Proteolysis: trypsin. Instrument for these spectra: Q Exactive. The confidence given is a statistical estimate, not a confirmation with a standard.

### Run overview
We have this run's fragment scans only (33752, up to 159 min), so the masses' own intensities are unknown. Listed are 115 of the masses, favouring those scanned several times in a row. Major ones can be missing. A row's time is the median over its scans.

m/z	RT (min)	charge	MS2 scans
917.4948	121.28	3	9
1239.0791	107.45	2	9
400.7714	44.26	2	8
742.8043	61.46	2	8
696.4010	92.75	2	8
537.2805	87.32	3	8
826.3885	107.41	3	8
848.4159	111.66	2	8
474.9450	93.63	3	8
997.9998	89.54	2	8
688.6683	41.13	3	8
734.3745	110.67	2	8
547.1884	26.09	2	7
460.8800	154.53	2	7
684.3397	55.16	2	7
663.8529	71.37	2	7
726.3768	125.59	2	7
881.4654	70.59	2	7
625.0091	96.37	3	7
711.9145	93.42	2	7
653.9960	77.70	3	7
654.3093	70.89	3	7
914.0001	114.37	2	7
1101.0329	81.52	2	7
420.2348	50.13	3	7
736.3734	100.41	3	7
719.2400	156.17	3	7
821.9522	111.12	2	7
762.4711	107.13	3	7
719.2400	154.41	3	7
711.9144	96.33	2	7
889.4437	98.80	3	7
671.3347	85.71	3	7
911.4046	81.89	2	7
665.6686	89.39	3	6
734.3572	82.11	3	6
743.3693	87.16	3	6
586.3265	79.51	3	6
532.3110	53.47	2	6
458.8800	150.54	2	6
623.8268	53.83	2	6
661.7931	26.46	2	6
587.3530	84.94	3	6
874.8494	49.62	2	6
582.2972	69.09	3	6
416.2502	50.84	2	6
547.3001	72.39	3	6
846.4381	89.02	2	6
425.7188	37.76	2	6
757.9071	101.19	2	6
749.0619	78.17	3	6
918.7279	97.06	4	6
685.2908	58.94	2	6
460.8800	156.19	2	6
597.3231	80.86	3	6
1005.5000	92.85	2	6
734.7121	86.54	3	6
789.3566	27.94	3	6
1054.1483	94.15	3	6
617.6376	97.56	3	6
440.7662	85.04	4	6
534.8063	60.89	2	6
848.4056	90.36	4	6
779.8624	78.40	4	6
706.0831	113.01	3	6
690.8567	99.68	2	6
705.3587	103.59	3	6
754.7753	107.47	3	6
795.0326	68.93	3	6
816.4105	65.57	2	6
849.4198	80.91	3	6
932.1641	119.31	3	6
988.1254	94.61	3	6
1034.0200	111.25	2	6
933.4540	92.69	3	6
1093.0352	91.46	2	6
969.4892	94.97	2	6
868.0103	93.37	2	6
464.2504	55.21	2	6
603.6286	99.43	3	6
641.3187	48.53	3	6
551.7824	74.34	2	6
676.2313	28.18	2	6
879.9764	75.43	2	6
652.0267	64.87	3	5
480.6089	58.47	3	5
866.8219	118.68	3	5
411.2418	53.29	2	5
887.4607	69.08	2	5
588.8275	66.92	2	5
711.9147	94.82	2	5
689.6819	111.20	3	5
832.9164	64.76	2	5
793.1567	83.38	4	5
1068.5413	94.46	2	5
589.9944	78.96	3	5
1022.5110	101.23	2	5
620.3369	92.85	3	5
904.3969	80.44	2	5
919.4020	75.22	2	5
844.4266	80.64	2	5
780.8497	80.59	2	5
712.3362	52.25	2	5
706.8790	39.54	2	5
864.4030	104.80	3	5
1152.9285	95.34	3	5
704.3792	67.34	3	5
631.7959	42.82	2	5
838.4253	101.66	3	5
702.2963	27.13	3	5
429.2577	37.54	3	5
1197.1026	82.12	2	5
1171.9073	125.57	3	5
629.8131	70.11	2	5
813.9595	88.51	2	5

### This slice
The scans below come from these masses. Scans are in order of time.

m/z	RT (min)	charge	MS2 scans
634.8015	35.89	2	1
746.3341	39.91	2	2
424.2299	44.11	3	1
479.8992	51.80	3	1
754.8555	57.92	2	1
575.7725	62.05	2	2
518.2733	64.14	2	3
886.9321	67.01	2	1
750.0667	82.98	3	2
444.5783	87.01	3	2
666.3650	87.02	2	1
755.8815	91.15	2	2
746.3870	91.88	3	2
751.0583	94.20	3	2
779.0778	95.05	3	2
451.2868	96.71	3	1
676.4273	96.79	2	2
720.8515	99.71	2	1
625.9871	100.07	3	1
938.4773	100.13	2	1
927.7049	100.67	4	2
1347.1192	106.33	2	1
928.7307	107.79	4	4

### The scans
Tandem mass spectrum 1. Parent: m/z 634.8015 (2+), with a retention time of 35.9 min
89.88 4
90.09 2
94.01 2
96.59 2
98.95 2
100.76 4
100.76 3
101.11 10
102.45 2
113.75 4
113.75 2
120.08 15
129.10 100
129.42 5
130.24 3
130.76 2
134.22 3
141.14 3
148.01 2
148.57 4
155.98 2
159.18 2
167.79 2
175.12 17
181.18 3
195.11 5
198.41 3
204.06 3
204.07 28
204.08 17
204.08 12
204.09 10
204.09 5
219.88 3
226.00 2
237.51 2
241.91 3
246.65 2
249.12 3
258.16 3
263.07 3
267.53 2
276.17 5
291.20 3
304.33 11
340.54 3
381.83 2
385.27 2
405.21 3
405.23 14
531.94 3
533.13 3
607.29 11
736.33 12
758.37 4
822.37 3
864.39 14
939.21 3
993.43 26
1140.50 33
Peptide call: KFEQESDMVR
Reliability: 99%
Next best: nothing close
Interpreted peaks: a1 101.11, imm(F) 120.08, y1 175.12, b2-H2O 258.16, b2 276.17, b3 405.21, y3 405.23, y5 607.29, y6 736.33, y8 993.43, y9 1140.50

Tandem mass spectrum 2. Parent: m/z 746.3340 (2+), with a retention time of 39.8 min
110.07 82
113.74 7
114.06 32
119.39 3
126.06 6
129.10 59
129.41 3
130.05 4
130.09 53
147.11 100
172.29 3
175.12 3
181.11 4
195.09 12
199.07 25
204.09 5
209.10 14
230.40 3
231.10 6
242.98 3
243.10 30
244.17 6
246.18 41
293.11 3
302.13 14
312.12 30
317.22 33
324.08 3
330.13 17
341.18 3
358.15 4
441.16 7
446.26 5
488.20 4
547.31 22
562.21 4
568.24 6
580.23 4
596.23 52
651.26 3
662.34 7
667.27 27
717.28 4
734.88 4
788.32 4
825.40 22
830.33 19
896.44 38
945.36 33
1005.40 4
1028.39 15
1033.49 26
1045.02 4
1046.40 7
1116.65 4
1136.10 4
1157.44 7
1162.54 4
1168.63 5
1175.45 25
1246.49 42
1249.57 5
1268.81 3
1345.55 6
Peptide call: (+42.01)-AESEHAYDTEAVK
Reliability: 99%
Next best: nothing close
Interpreted peaks: imm(H) 110.07, b1 114.06, y1-H2O 129.10, y1-NH3 130.09, y1 147.11, HA-CO internal 181.11, HA internal 209.10, TE internal 231.10, b2 243.10, y2 246.18, a3 302.13, b3-H2O 312.12, y3 317.22, b3 330.13, b4-H2O 441.16, y4 446.26, y5 547.31, a5 568.24, b5 596.23, y6 662.34, b6 667.27, y7 825.40, b7 830.33, y8 896.44, b8 945.36, b9-H2O 1028.39, y9 1033.49, b9 1046.40, b10-H2O 1157.44, y10 1162.54, b10 1175.45, b11 1246.49, y11 1249.57, b12 1345.55

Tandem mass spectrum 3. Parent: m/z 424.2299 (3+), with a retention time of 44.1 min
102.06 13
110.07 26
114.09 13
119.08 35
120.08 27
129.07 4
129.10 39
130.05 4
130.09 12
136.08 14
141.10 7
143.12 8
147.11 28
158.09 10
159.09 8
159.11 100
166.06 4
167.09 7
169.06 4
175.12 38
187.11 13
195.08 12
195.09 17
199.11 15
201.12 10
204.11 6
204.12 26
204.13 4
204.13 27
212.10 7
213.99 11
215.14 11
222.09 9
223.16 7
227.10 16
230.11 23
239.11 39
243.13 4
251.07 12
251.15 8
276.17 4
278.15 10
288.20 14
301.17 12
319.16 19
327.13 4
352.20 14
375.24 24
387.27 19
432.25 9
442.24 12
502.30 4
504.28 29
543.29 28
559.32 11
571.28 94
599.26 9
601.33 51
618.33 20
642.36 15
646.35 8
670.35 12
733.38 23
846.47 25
Peptide call: RDLGEVPEVTR
Reliability: 99%
Next best: nothing close
Interpreted peaks: imm(E) 102.06, y1-NH3 158.09, y1 175.12, y2 276.17, y5(2+) 301.17, y3 375.24, b4 442.24, y4 504.28, a5 543.29, b5 571.28, y5 601.33, a6 642.36, b6 670.35

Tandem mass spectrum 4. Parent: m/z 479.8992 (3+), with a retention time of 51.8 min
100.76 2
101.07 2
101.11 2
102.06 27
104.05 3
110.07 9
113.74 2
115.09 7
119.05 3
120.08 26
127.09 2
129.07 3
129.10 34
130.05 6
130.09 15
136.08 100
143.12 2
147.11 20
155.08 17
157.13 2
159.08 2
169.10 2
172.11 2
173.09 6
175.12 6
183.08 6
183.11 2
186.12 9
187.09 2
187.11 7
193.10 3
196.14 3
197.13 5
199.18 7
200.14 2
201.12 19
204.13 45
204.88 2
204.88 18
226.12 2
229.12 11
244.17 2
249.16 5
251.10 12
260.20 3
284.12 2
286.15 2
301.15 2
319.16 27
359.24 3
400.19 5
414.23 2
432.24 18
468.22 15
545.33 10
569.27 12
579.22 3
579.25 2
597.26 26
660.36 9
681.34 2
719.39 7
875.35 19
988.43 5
Peptide call: EAEREYDLLDGK
Reliability: 98%
Next best: nothing close
Interpreted peaks: imm(K) 101.11, a1 102.06, y1-H2O 129.10, y1-NH3 130.09, imm(Y) 136.08, y1 147.11, a2 173.09, b2-H2O 183.08, y2-H2O 186.12, y2-NH3 187.11, DL-CO internal 201.12, y2 204.13, DL internal 229.12, ER internal 286.15, y3-H2O 301.15, y3 319.16, y4-H2O 414.23, y4 432.24, b4-H2O 468.22, y5 545.33, b5-H2O 597.26, y6 660.36, b7-H2O 875.35, b8-H2O 988.43

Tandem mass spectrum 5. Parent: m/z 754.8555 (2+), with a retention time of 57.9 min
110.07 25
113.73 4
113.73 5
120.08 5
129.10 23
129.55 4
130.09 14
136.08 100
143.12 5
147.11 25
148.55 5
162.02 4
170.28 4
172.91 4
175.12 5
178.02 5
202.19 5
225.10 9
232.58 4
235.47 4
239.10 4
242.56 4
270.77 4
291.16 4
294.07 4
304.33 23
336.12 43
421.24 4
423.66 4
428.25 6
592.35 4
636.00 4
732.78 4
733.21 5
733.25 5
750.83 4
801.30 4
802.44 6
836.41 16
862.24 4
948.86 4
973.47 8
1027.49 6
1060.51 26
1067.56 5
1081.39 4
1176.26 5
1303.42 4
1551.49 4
Peptide call: DGYISHDEFQGLK
Reliability: 99%
Next best: nothing close
Interpreted peaks: imm(H) 110.07, imm(F) 120.08, y1-H2O 129.10, y1-NH3 130.09, imm(Y) 136.08, y1 147.11, SH internal 225.10, b3 336.12, y4-NH3 428.25, y5 592.35, y7 836.41, y8 973.47, y9 1060.51

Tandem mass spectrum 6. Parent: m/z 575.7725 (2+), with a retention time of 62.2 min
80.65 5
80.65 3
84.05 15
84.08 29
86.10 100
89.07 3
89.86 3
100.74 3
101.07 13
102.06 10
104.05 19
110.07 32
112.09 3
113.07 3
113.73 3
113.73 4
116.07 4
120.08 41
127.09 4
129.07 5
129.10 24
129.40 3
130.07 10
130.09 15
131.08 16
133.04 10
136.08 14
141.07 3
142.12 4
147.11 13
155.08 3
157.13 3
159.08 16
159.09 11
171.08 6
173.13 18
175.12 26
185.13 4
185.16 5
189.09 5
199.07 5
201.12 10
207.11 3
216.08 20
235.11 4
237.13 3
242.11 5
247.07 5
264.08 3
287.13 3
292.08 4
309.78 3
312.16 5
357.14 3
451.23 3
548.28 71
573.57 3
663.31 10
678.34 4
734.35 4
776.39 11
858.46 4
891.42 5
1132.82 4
Peptide call: ASTDLDPFER
Reliability: 99%
Next best: nothing close
Interpreted peaks: imm(E-H2O) 84.05, imm(L/I) 86.10, imm(E) 102.06, imm(R-NH3) 112.09, imm(F) 120.08, a2 131.08, b2-H2O 141.07, b2 159.08, ST-H2O internal 171.08, y1 175.12, ST internal 189.09, b3-H2O 242.11, y2-NH3 287.13, b4-H2O 357.14, y3 451.23, y4 548.28, y5 663.31, y6 776.39, y7 891.42

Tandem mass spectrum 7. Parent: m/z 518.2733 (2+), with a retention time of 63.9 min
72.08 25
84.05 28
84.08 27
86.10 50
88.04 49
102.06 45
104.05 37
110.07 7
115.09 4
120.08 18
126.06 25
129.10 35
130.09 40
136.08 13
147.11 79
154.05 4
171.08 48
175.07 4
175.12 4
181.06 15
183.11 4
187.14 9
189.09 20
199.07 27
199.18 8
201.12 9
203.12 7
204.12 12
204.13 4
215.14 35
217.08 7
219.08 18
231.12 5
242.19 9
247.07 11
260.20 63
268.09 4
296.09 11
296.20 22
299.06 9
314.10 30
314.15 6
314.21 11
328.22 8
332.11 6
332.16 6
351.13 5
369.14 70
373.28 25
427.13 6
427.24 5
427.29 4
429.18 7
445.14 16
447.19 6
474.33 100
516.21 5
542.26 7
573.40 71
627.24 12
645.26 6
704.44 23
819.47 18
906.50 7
Peptide call: ESDMVTLLK
Reliability: 99%
Next best: nothing close
Interpreted peaks: imm(V) 72.08, imm(E-H2O) 84.05, imm(K-NH3) 84.08, imm(L/I) 86.10, imm(D) 88.04, a1 102.06, imm(M) 104.05, y1-H2O 129.10, y1-NH3 130.09, y1 147.11, VT-H2O internal 183.11, TL-CO internal 187.14, a2 189.09, b2-H2O 199.07, VT internal 201.12, MV-CO internal 203.12, TL internal 215.14, b2 217.08, DM-CO internal 219.08, MV internal 231.12, y2-H2O 242.19, DM internal 247.07, y2 260.20, VTL-H2O internal 296.20, b3-H2O 314.10, MVT-H2O internal 314.15, VTL internal 314.21, TLL internal 328.22, b3 332.11, MVT internal 332.16, y3 373.28, VTLL internal 427.29, b4-H2O 445.14, DMVT internal 447.19, y4 474.33, y5 573.40, b6-H2O 645.26, y6 704.44, y7 819.47, y8 906.50

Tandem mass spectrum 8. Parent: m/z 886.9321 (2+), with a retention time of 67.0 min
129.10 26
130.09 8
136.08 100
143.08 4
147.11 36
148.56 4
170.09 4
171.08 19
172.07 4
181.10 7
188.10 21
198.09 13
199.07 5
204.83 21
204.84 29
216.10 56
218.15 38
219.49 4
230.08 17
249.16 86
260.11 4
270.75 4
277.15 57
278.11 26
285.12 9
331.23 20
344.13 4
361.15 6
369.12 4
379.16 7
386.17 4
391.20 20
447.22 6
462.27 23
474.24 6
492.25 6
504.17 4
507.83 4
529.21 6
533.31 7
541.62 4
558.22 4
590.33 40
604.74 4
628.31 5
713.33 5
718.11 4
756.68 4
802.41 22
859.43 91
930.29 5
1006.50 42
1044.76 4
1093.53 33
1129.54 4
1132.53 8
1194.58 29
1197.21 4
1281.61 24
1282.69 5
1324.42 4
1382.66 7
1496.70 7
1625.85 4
Peptide call: LYNTSTSFGPDGAMLAK
Reliability: 99%
Next best: nothing close
Interpreted peaks: y1-H2O 129.10, y1-NH3 130.09, imm(Y) 136.08, y1 147.11, NT-CO internal 188.10, NT-H2O internal 198.09, NT internal 216.10, y2 218.15, a2 249.16, GAM internal 260.11, b2 277.15, YN internal 278.11, y3 331.23, YNT-H2O internal 361.15, YNT internal 379.16, b3 391.20, y4 462.27, b4-H2O 474.24, b4 492.25, y5 533.31, y6 590.33, y8 802.41, y9 859.43, y10 1006.50, y11 1093.53, y12 1194.58, y13 1281.61, y14 1382.66, y15 1496.70

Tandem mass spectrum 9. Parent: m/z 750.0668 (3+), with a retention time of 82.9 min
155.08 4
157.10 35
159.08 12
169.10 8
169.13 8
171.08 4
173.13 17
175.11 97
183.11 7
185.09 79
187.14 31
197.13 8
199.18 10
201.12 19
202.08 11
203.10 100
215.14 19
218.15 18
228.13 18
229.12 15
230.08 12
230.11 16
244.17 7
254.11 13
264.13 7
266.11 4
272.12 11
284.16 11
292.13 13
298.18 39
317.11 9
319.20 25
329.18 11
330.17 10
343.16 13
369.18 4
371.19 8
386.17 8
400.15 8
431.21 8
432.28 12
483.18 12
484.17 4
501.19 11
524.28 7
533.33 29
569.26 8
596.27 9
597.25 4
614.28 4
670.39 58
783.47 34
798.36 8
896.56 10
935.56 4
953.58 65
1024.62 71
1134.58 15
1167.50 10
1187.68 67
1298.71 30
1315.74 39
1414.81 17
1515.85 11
Peptide call: TTLDNSTTVQYAGLIHTLTAK
Reliability: 99%
Next best: nothing close
Interpreted peaks: a2 175.11, b2-H2O 185.09, TL-CO internal 187.14, TL-H2O internal 197.13, y2-NH3 201.12, NS internal 202.08, b2 203.10, TL internal 215.14, y2 218.15, VQ internal 228.13, LD internal 229.12, DN internal 230.08, QY-CO internal 264.13, QY internal 292.13, b3-H2O 298.18, DNS internal 317.11, y3 319.20, TVQ internal 329.18, TLD internal 330.17, LDN internal 343.16, b4 431.21, y4 432.28, y5 533.33, b6-H2O 614.28, y6 670.39, y7 783.47, y8 896.56, y9-H2O 935.56, y9 953.58, y10 1024.62, y11 1187.68, y12-NH3 1298.71, y12 1315.74, y13 1414.81, y14 1515.85

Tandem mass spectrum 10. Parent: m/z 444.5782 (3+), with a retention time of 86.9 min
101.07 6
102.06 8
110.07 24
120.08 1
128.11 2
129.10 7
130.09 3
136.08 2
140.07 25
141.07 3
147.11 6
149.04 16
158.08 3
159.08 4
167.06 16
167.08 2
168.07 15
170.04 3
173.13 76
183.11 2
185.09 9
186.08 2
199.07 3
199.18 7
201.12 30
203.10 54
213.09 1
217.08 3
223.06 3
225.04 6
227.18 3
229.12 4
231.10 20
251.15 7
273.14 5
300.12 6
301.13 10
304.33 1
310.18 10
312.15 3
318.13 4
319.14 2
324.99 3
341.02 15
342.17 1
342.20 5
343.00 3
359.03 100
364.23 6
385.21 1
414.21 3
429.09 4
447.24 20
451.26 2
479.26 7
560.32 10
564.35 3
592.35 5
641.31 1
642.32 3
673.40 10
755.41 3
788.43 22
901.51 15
Peptide call: TESLLDLLHYK
Reliability: 99%
Next best: nothing close
Interpreted peaks: imm(E) 102.06, imm(H) 110.07, y1-H2O 129.10, y1-NH3 130.09, imm(Y) 136.08, y1 147.11, a2 203.10, b2-H2O 213.09, b2 231.10, b3-H2O 300.12, y2 310.18, b3 318.13, LLD internal 342.20, LLH internal 364.23, LHY internal 414.21, y3 447.24, y7(2+) 451.26, DLLH internal 479.26, y4 560.32, b6-H2O 641.31, y5 673.40, y6 788.43, y7 901.51

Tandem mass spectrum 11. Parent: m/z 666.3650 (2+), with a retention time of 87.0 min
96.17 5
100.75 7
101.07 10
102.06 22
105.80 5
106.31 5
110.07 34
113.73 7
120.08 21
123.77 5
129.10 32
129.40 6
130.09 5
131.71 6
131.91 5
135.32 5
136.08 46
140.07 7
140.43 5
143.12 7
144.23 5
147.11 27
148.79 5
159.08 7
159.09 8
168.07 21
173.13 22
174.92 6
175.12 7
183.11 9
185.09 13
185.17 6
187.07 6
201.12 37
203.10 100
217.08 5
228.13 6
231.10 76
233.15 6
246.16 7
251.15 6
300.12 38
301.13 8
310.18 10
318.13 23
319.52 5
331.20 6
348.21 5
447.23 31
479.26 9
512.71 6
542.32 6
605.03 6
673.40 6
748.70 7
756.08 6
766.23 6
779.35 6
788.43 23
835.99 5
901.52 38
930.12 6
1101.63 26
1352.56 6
Same neutral mass as scan 10, in a different charge state and at about the same time. Shared peaks include scan 10's b2, b3, y1, y2, y3, y5, y6 and y7.
Peptide call: TESLLDLLHYK
Reliability: 99%
Next best: nothing close
Interpreted peaks: imm(E) 102.06, imm(H) 110.07, y1-H2O 129.10, y1-NH3 130.09, imm(Y) 136.08, y1 147.11, SL-CO internal 173.13, SL-H2O internal 183.11, SL internal 201.12, a2 203.10, ES internal 217.08, b2 231.10, LH internal 251.15, b3-H2O 300.12, HY internal 301.13, y2 310.18, b3 318.13, y3 447.23, DLLH internal 479.26, y9-H2O(2+) 542.32, y5 673.40, y6 788.43, y7 901.52, y9 1101.63

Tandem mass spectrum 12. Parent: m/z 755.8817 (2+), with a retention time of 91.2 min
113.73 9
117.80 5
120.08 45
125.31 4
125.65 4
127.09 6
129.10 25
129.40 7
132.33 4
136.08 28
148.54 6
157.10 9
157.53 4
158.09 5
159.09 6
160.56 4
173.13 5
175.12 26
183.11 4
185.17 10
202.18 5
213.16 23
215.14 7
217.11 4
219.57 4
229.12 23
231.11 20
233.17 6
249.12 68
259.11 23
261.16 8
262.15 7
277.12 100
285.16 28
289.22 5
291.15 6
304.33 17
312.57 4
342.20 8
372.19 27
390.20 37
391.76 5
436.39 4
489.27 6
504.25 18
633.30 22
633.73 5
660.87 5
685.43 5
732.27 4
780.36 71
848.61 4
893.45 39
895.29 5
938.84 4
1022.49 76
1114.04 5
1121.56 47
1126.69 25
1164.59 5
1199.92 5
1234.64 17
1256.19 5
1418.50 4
Peptide call: EFLVEIFENQSR
Reliability: 99%
Next best: nothing close
Interpreted peaks: imm(F) 120.08, y1-NH3 158.09, y1 175.12, LV-CO internal 185.17, LV internal 213.16, VE internal 229.12, FL-CO internal 233.17, a2 249.12, b2-H2O 259.11, FL internal 261.16, y2 262.15, b2 277.12, LVE internal 342.20, b3-H2O 372.19, b3 390.20, b4 489.27, y4 504.25, y5 633.30, y6 780.36, y7 893.45, y8 1022.49, b9 1121.56, y10 1234.64

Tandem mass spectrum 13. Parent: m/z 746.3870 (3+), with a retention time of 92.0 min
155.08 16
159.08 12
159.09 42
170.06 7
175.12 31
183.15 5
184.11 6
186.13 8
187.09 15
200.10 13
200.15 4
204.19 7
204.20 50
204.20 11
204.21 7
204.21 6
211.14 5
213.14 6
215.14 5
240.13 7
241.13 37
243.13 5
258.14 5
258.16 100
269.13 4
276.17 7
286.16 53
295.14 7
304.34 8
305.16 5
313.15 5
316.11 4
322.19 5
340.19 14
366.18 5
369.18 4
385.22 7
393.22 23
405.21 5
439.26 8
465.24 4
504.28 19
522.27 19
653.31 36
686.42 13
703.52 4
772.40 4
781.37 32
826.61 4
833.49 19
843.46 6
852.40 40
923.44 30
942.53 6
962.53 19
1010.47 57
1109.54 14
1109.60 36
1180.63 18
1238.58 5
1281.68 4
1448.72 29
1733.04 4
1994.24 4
Peptide call: WVVFKEPLEVSAAQMEAFR
Reliability: 99%
Next best: nothing close
Interpreted peaks: SA internal 159.08, imm(W) 159.09, y1 175.12, PL-CO internal 183.15, AQ internal 200.10, PL internal 211.14, LE-CO internal 215.14, KE-H2O internal 240.13, LE internal 243.13, KE internal 258.14, a2 258.16, FK internal 276.17, b2 286.16, y2-NH3 305.16, y2 322.19, EPL internal 340.19, b3 385.22, y3 393.22, FKE internal 405.21, PLEV internal 439.26, VFKE internal 504.28, y4 522.27, y5 653.31, b6-NH3 772.40, y6 781.37, y7 852.40, y8 923.44, y9 1010.47, y10 1109.54, y11 1238.58, y13 1448.72

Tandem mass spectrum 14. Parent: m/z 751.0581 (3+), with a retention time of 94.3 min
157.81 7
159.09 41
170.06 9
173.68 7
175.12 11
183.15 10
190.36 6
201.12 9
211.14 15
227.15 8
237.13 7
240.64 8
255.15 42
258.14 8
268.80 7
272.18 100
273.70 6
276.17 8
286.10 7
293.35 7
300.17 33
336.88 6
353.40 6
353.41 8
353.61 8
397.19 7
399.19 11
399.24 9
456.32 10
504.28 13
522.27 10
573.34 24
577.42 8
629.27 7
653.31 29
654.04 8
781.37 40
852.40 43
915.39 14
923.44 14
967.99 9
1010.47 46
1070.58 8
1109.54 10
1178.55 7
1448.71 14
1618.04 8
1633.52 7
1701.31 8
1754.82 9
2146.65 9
Peptide call: WIVFKEPLEVSAAQMEAFR
Reliability: 99%
Next best: nothing close
Interpreted peaks: imm(W) 159.09, y1 175.12, PL-CO internal 183.15, PL internal 211.14, KE internal 258.14, a2 272.18, FK internal 276.17, b2 300.17, b3 399.24, VFKE internal 504.28, y4 522.27, y5 653.31, y6 781.37, y7 852.40, y8 923.44, y17-NH3(2+) 967.99, y9 1010.47, y10 1109.54, y13 1448.71

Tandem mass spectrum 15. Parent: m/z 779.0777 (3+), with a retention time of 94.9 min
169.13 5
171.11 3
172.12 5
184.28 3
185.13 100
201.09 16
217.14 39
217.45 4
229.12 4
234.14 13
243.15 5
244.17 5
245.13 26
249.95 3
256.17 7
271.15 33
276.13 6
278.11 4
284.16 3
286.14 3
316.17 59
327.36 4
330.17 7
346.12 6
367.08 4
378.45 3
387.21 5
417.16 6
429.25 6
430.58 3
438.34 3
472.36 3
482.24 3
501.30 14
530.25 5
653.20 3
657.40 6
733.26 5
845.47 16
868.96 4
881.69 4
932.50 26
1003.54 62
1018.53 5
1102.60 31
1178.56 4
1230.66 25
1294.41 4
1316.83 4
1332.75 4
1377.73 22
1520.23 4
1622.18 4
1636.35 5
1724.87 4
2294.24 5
Peptide call: ALMLAETDLFQVASGMRPAVSK
Reliability: 99%
Next best: nothing close
Interpreted peaks: VA internal 171.11, b2 185.13, AE internal 201.09, LM-CO internal 217.14, DL internal 229.12, y2 234.14, LM internal 245.13, FQ internal 276.13, b3 316.17, TDL internal 330.17, ETD internal 346.12, AETD internal 417.16, b4 429.25, y5 501.30, y6 657.40, y8 845.47, y9 932.50, y10 1003.54, y11 1102.60, y12 1230.66, y13 1377.73

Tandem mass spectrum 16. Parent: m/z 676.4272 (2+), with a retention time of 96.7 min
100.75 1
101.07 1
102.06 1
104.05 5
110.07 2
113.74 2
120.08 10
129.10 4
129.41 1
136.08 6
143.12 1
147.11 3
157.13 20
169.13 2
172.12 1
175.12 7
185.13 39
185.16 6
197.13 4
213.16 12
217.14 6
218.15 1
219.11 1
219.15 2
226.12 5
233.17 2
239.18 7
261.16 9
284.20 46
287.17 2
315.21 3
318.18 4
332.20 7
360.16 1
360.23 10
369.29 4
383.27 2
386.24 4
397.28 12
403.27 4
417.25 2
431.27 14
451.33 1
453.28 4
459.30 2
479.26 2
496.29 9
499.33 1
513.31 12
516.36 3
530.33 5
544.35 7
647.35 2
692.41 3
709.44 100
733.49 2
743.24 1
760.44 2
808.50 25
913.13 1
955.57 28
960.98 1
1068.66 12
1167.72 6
Peptide call: AIVLFVPVPQLR
Reliability: 99%
Next best: nothing close
Interpreted peaks: imm(Q) 101.07, imm(F) 120.08, a2 157.13, VP-CO internal 169.13, y1 175.12, b2 185.13, IV-CO internal 185.16, VP internal 197.13, IV internal 213.16, PQ internal 226.12, LF-CO internal 233.17, LF internal 261.16, b3 284.20, VLF internal 360.23, a4 369.29, b4 397.28, VLFV internal 459.30, y4-NH3 496.29, y4 513.31, a5 516.36, b5 544.35, y6-NH3 692.41, y6 709.44, y7 808.50, y8 955.57, y9 1068.66, y10 1167.72

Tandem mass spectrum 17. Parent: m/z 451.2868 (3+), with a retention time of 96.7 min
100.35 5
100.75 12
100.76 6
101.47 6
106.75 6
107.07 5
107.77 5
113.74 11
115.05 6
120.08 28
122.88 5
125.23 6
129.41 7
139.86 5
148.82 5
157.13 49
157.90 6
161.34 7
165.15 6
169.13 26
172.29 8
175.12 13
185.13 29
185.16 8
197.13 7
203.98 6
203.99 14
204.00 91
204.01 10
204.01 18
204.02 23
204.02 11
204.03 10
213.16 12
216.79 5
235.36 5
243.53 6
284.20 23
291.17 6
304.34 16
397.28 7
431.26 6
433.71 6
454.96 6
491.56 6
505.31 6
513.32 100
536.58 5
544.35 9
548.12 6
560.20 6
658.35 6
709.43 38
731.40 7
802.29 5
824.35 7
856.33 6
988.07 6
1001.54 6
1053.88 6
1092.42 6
The same neutral mass as scan 16, in a different charge state and at about the same time. Recurring here: scan 16's b2, b3, b4, b5, y1, y4 and y6.
Peptide call: AIVLFVPVPQLR
Reliability: 99%
Next best: nothing close
Interpreted peaks: imm(F) 120.08, a2 157.13, y1 175.12, b2 185.13, b3 284.20, b4 397.28, y4 513.32, b5 544.35, y6 709.43

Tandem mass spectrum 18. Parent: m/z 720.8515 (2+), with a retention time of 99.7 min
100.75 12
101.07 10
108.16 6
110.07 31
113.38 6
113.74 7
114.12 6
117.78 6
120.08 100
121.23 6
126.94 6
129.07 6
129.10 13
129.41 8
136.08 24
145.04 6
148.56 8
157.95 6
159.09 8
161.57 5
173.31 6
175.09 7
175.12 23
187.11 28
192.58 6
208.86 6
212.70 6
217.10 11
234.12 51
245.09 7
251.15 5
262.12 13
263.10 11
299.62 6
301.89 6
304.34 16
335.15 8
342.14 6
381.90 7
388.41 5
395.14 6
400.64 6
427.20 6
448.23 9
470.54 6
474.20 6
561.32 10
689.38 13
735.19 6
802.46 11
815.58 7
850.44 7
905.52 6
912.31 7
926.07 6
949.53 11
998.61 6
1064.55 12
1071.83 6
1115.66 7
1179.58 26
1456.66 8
Peptide call: NFDDFLQIIC(+57.02)R
Reliability: 99%
Next best: nothing close
Interpreted peaks: imm(Q) 101.07, imm(F) 120.08, y1 175.12, a2 234.12, b2-NH3 245.09, b2 262.12, FD internal 263.10, y2 335.15, y3 448.23, y4 561.32, y5 689.38, y6 802.46, y7 949.53, y8 1064.55, y9 1179.58

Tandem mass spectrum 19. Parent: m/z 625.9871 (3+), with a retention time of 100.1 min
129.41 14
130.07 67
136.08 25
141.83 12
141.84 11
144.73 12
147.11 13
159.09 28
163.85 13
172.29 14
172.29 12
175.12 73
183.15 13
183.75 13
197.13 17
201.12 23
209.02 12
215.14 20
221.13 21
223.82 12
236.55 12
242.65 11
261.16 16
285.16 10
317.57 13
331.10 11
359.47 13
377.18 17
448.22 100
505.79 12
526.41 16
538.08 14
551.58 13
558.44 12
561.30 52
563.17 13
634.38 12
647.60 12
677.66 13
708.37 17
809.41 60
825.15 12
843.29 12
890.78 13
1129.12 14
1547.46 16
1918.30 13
Peptide call: LGNPSDVADVVTFLASDR
Reliability: 90%
Next best: nothing close
Interpreted peaks: y1 175.12, b3 285.16, y3 377.18, y4 448.22, y5 561.30, y6 708.37, y7 809.41

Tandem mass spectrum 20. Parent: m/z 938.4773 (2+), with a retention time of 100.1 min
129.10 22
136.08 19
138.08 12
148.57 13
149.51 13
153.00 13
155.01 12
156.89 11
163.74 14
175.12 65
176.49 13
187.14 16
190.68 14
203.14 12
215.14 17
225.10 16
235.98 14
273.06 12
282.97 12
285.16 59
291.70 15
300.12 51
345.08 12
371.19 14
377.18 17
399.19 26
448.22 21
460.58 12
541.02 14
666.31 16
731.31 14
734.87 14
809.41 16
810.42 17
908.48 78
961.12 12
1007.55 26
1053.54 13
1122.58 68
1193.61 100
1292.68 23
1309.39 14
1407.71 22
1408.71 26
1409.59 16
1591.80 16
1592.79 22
Same neutral mass as scan 19, in a different charge state and at about the same time. Recurring here: that scan's b3, y1, y3, y4 and y7.
Peptide call: LGNPSDVADVVTFLASDR
Reliability: 99%
Next best: nothing close
Interpreted peaks: y1 175.12, b3 285.16, PSD internal 300.12, y3 377.18, PSDV internal 399.19, y4 448.22, b7-NH3 666.31, y7 809.41, y7 M+1 810.42, y8 908.48, y9 1007.55, y10 1122.58, y11 1193.61, y12 1292.68, y13 1407.71, y13 M+1 1408.71, y15 1591.80, y15 M+1 1592.79

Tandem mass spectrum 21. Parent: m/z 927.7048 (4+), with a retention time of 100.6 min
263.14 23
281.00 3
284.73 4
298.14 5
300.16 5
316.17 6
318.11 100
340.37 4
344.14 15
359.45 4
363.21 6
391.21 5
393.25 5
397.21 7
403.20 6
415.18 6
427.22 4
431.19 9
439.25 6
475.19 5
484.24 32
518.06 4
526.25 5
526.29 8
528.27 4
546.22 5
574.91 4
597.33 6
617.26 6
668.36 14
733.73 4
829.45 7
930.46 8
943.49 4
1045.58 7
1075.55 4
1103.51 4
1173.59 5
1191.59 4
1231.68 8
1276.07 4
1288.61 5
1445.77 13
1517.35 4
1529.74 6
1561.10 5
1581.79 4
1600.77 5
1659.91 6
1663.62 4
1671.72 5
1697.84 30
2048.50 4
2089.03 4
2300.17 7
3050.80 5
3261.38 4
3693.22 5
Peptide call: AMDLDALNNSHPIEVPVGHPAEIDEIFDAISYSK
Reliability: 90%
Next best: nothing close
Interpreted peaks: PAE internal 298.14, LDA internal 300.16, b3 318.11, DLD internal 344.14, PVGH internal 391.21, y3 397.21, a4 403.20, DLDA internal 415.18, b4 431.19, PIEV internal 439.25, MDLD internal 475.19, y4 484.24, PAEID internal 526.25, b5 546.22, y5 597.33, b6 617.26, y6 668.36, y8 930.46, y13 1529.74, y29(2+) 1581.79, y14 1600.77, y15 1697.84

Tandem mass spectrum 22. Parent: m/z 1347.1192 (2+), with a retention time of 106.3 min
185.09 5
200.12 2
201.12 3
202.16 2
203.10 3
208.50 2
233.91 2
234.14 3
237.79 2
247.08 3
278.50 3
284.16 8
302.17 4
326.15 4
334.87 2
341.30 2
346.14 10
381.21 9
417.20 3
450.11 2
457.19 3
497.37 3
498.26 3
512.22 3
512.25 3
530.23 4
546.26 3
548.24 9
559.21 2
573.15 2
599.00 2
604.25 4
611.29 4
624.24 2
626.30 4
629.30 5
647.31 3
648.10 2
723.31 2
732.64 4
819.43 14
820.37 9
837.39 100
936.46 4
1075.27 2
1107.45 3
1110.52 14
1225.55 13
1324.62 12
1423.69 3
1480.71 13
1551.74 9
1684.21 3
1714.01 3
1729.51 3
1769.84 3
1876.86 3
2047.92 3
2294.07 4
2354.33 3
Peptide call: no reliable match

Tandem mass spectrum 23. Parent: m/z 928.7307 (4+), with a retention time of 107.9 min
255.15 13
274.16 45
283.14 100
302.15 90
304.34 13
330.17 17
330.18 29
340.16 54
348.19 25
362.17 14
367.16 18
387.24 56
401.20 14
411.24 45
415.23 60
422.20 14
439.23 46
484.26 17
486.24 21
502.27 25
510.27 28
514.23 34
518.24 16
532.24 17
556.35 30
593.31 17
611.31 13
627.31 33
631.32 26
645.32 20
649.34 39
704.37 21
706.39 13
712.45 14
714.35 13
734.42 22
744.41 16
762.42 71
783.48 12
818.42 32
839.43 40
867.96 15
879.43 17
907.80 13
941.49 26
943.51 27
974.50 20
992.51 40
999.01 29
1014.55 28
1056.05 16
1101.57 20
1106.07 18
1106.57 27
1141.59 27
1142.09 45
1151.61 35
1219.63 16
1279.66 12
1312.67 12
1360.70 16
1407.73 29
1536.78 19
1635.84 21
Peptide call: ETPGFISFLPGQGVATLDFVVEGAQHAC(+57.02)ARPQLAK
Reliability: 99%
Next best: nothing close
Interpreted peaks: PGQ internal 283.14, PGF internal 302.15, TLD internal 330.17, FIS-H2O internal 330.18, PGQG internal 340.16, FIS internal 348.19, DFV internal 362.17, b4-H2O 367.16, ATLD internal 401.20, PGFI internal 415.23, PGQGV internal 439.23, PGFIS internal 502.27, PGQGVA internal 510.27, b5-H2O 514.23, b5 532.24, y5 556.35, b6-H2O 627.31, b6 645.32, PGFISF internal 649.34, y13(2+) 704.37, y6 712.45, b7-H2O 714.35, y7 783.48, y15(2+) 818.42, y16(2+) 867.96, b8 879.43, y17(2+) 941.49, y8 943.51, b9-H2O 974.50, b9 992.51, y18(2+) 999.01, y9 1014.55, y20(2+) 1106.07, y20(2+) M+1 1106.57, y21(2+) 1141.59, y21(2+) M+1 1142.09, y10 1151.61, y23(2+) 1219.63, y11 1279.66, y26(2+) 1360.70, y13 1407.73, y14 1536.78, y15 1635.84

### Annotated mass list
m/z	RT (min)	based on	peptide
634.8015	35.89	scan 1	KFEQESDMVR
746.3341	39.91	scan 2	(+42.01)-AESEHAYDTEAVK
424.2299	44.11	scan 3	RDLGEVPEVTR
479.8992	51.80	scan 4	EAEREYDLLDGK
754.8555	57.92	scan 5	DGYISHDEFQGLK
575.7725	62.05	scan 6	ASTDLDPFER
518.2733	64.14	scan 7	ESDMVTLLK
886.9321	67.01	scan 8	LYNTSTSFGPDGAMLAK
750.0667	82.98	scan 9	TTLDNSTTVQYAGLIHTLTAK
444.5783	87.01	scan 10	TESLLDLLHYK
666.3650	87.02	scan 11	TESLLDLLHYK
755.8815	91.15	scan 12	EFLVEIFENQSR
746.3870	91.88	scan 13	WVVFKEPLEVSAAQMEAFR
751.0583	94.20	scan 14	WIVFKEPLEVSAAQMEAFR
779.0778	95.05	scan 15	ALMLAETDLFQVASGMRPAVSK
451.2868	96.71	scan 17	AIVLFVPVPQLR
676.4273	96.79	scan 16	AIVLFVPVPQLR
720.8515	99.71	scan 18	NFDDFLQIIC(+57.02)R
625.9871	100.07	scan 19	LGNPSDVADVVTFLASDR
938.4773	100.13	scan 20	LGNPSDVADVVTFLASDR
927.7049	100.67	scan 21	AMDLDALNNSHPIEVPVGHPAEIDEIFDAISYSK
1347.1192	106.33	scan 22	unknown
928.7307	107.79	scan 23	ETPGFISFLPGQGVATLDFVVEGAQHAC(+57.02)ARPQLAK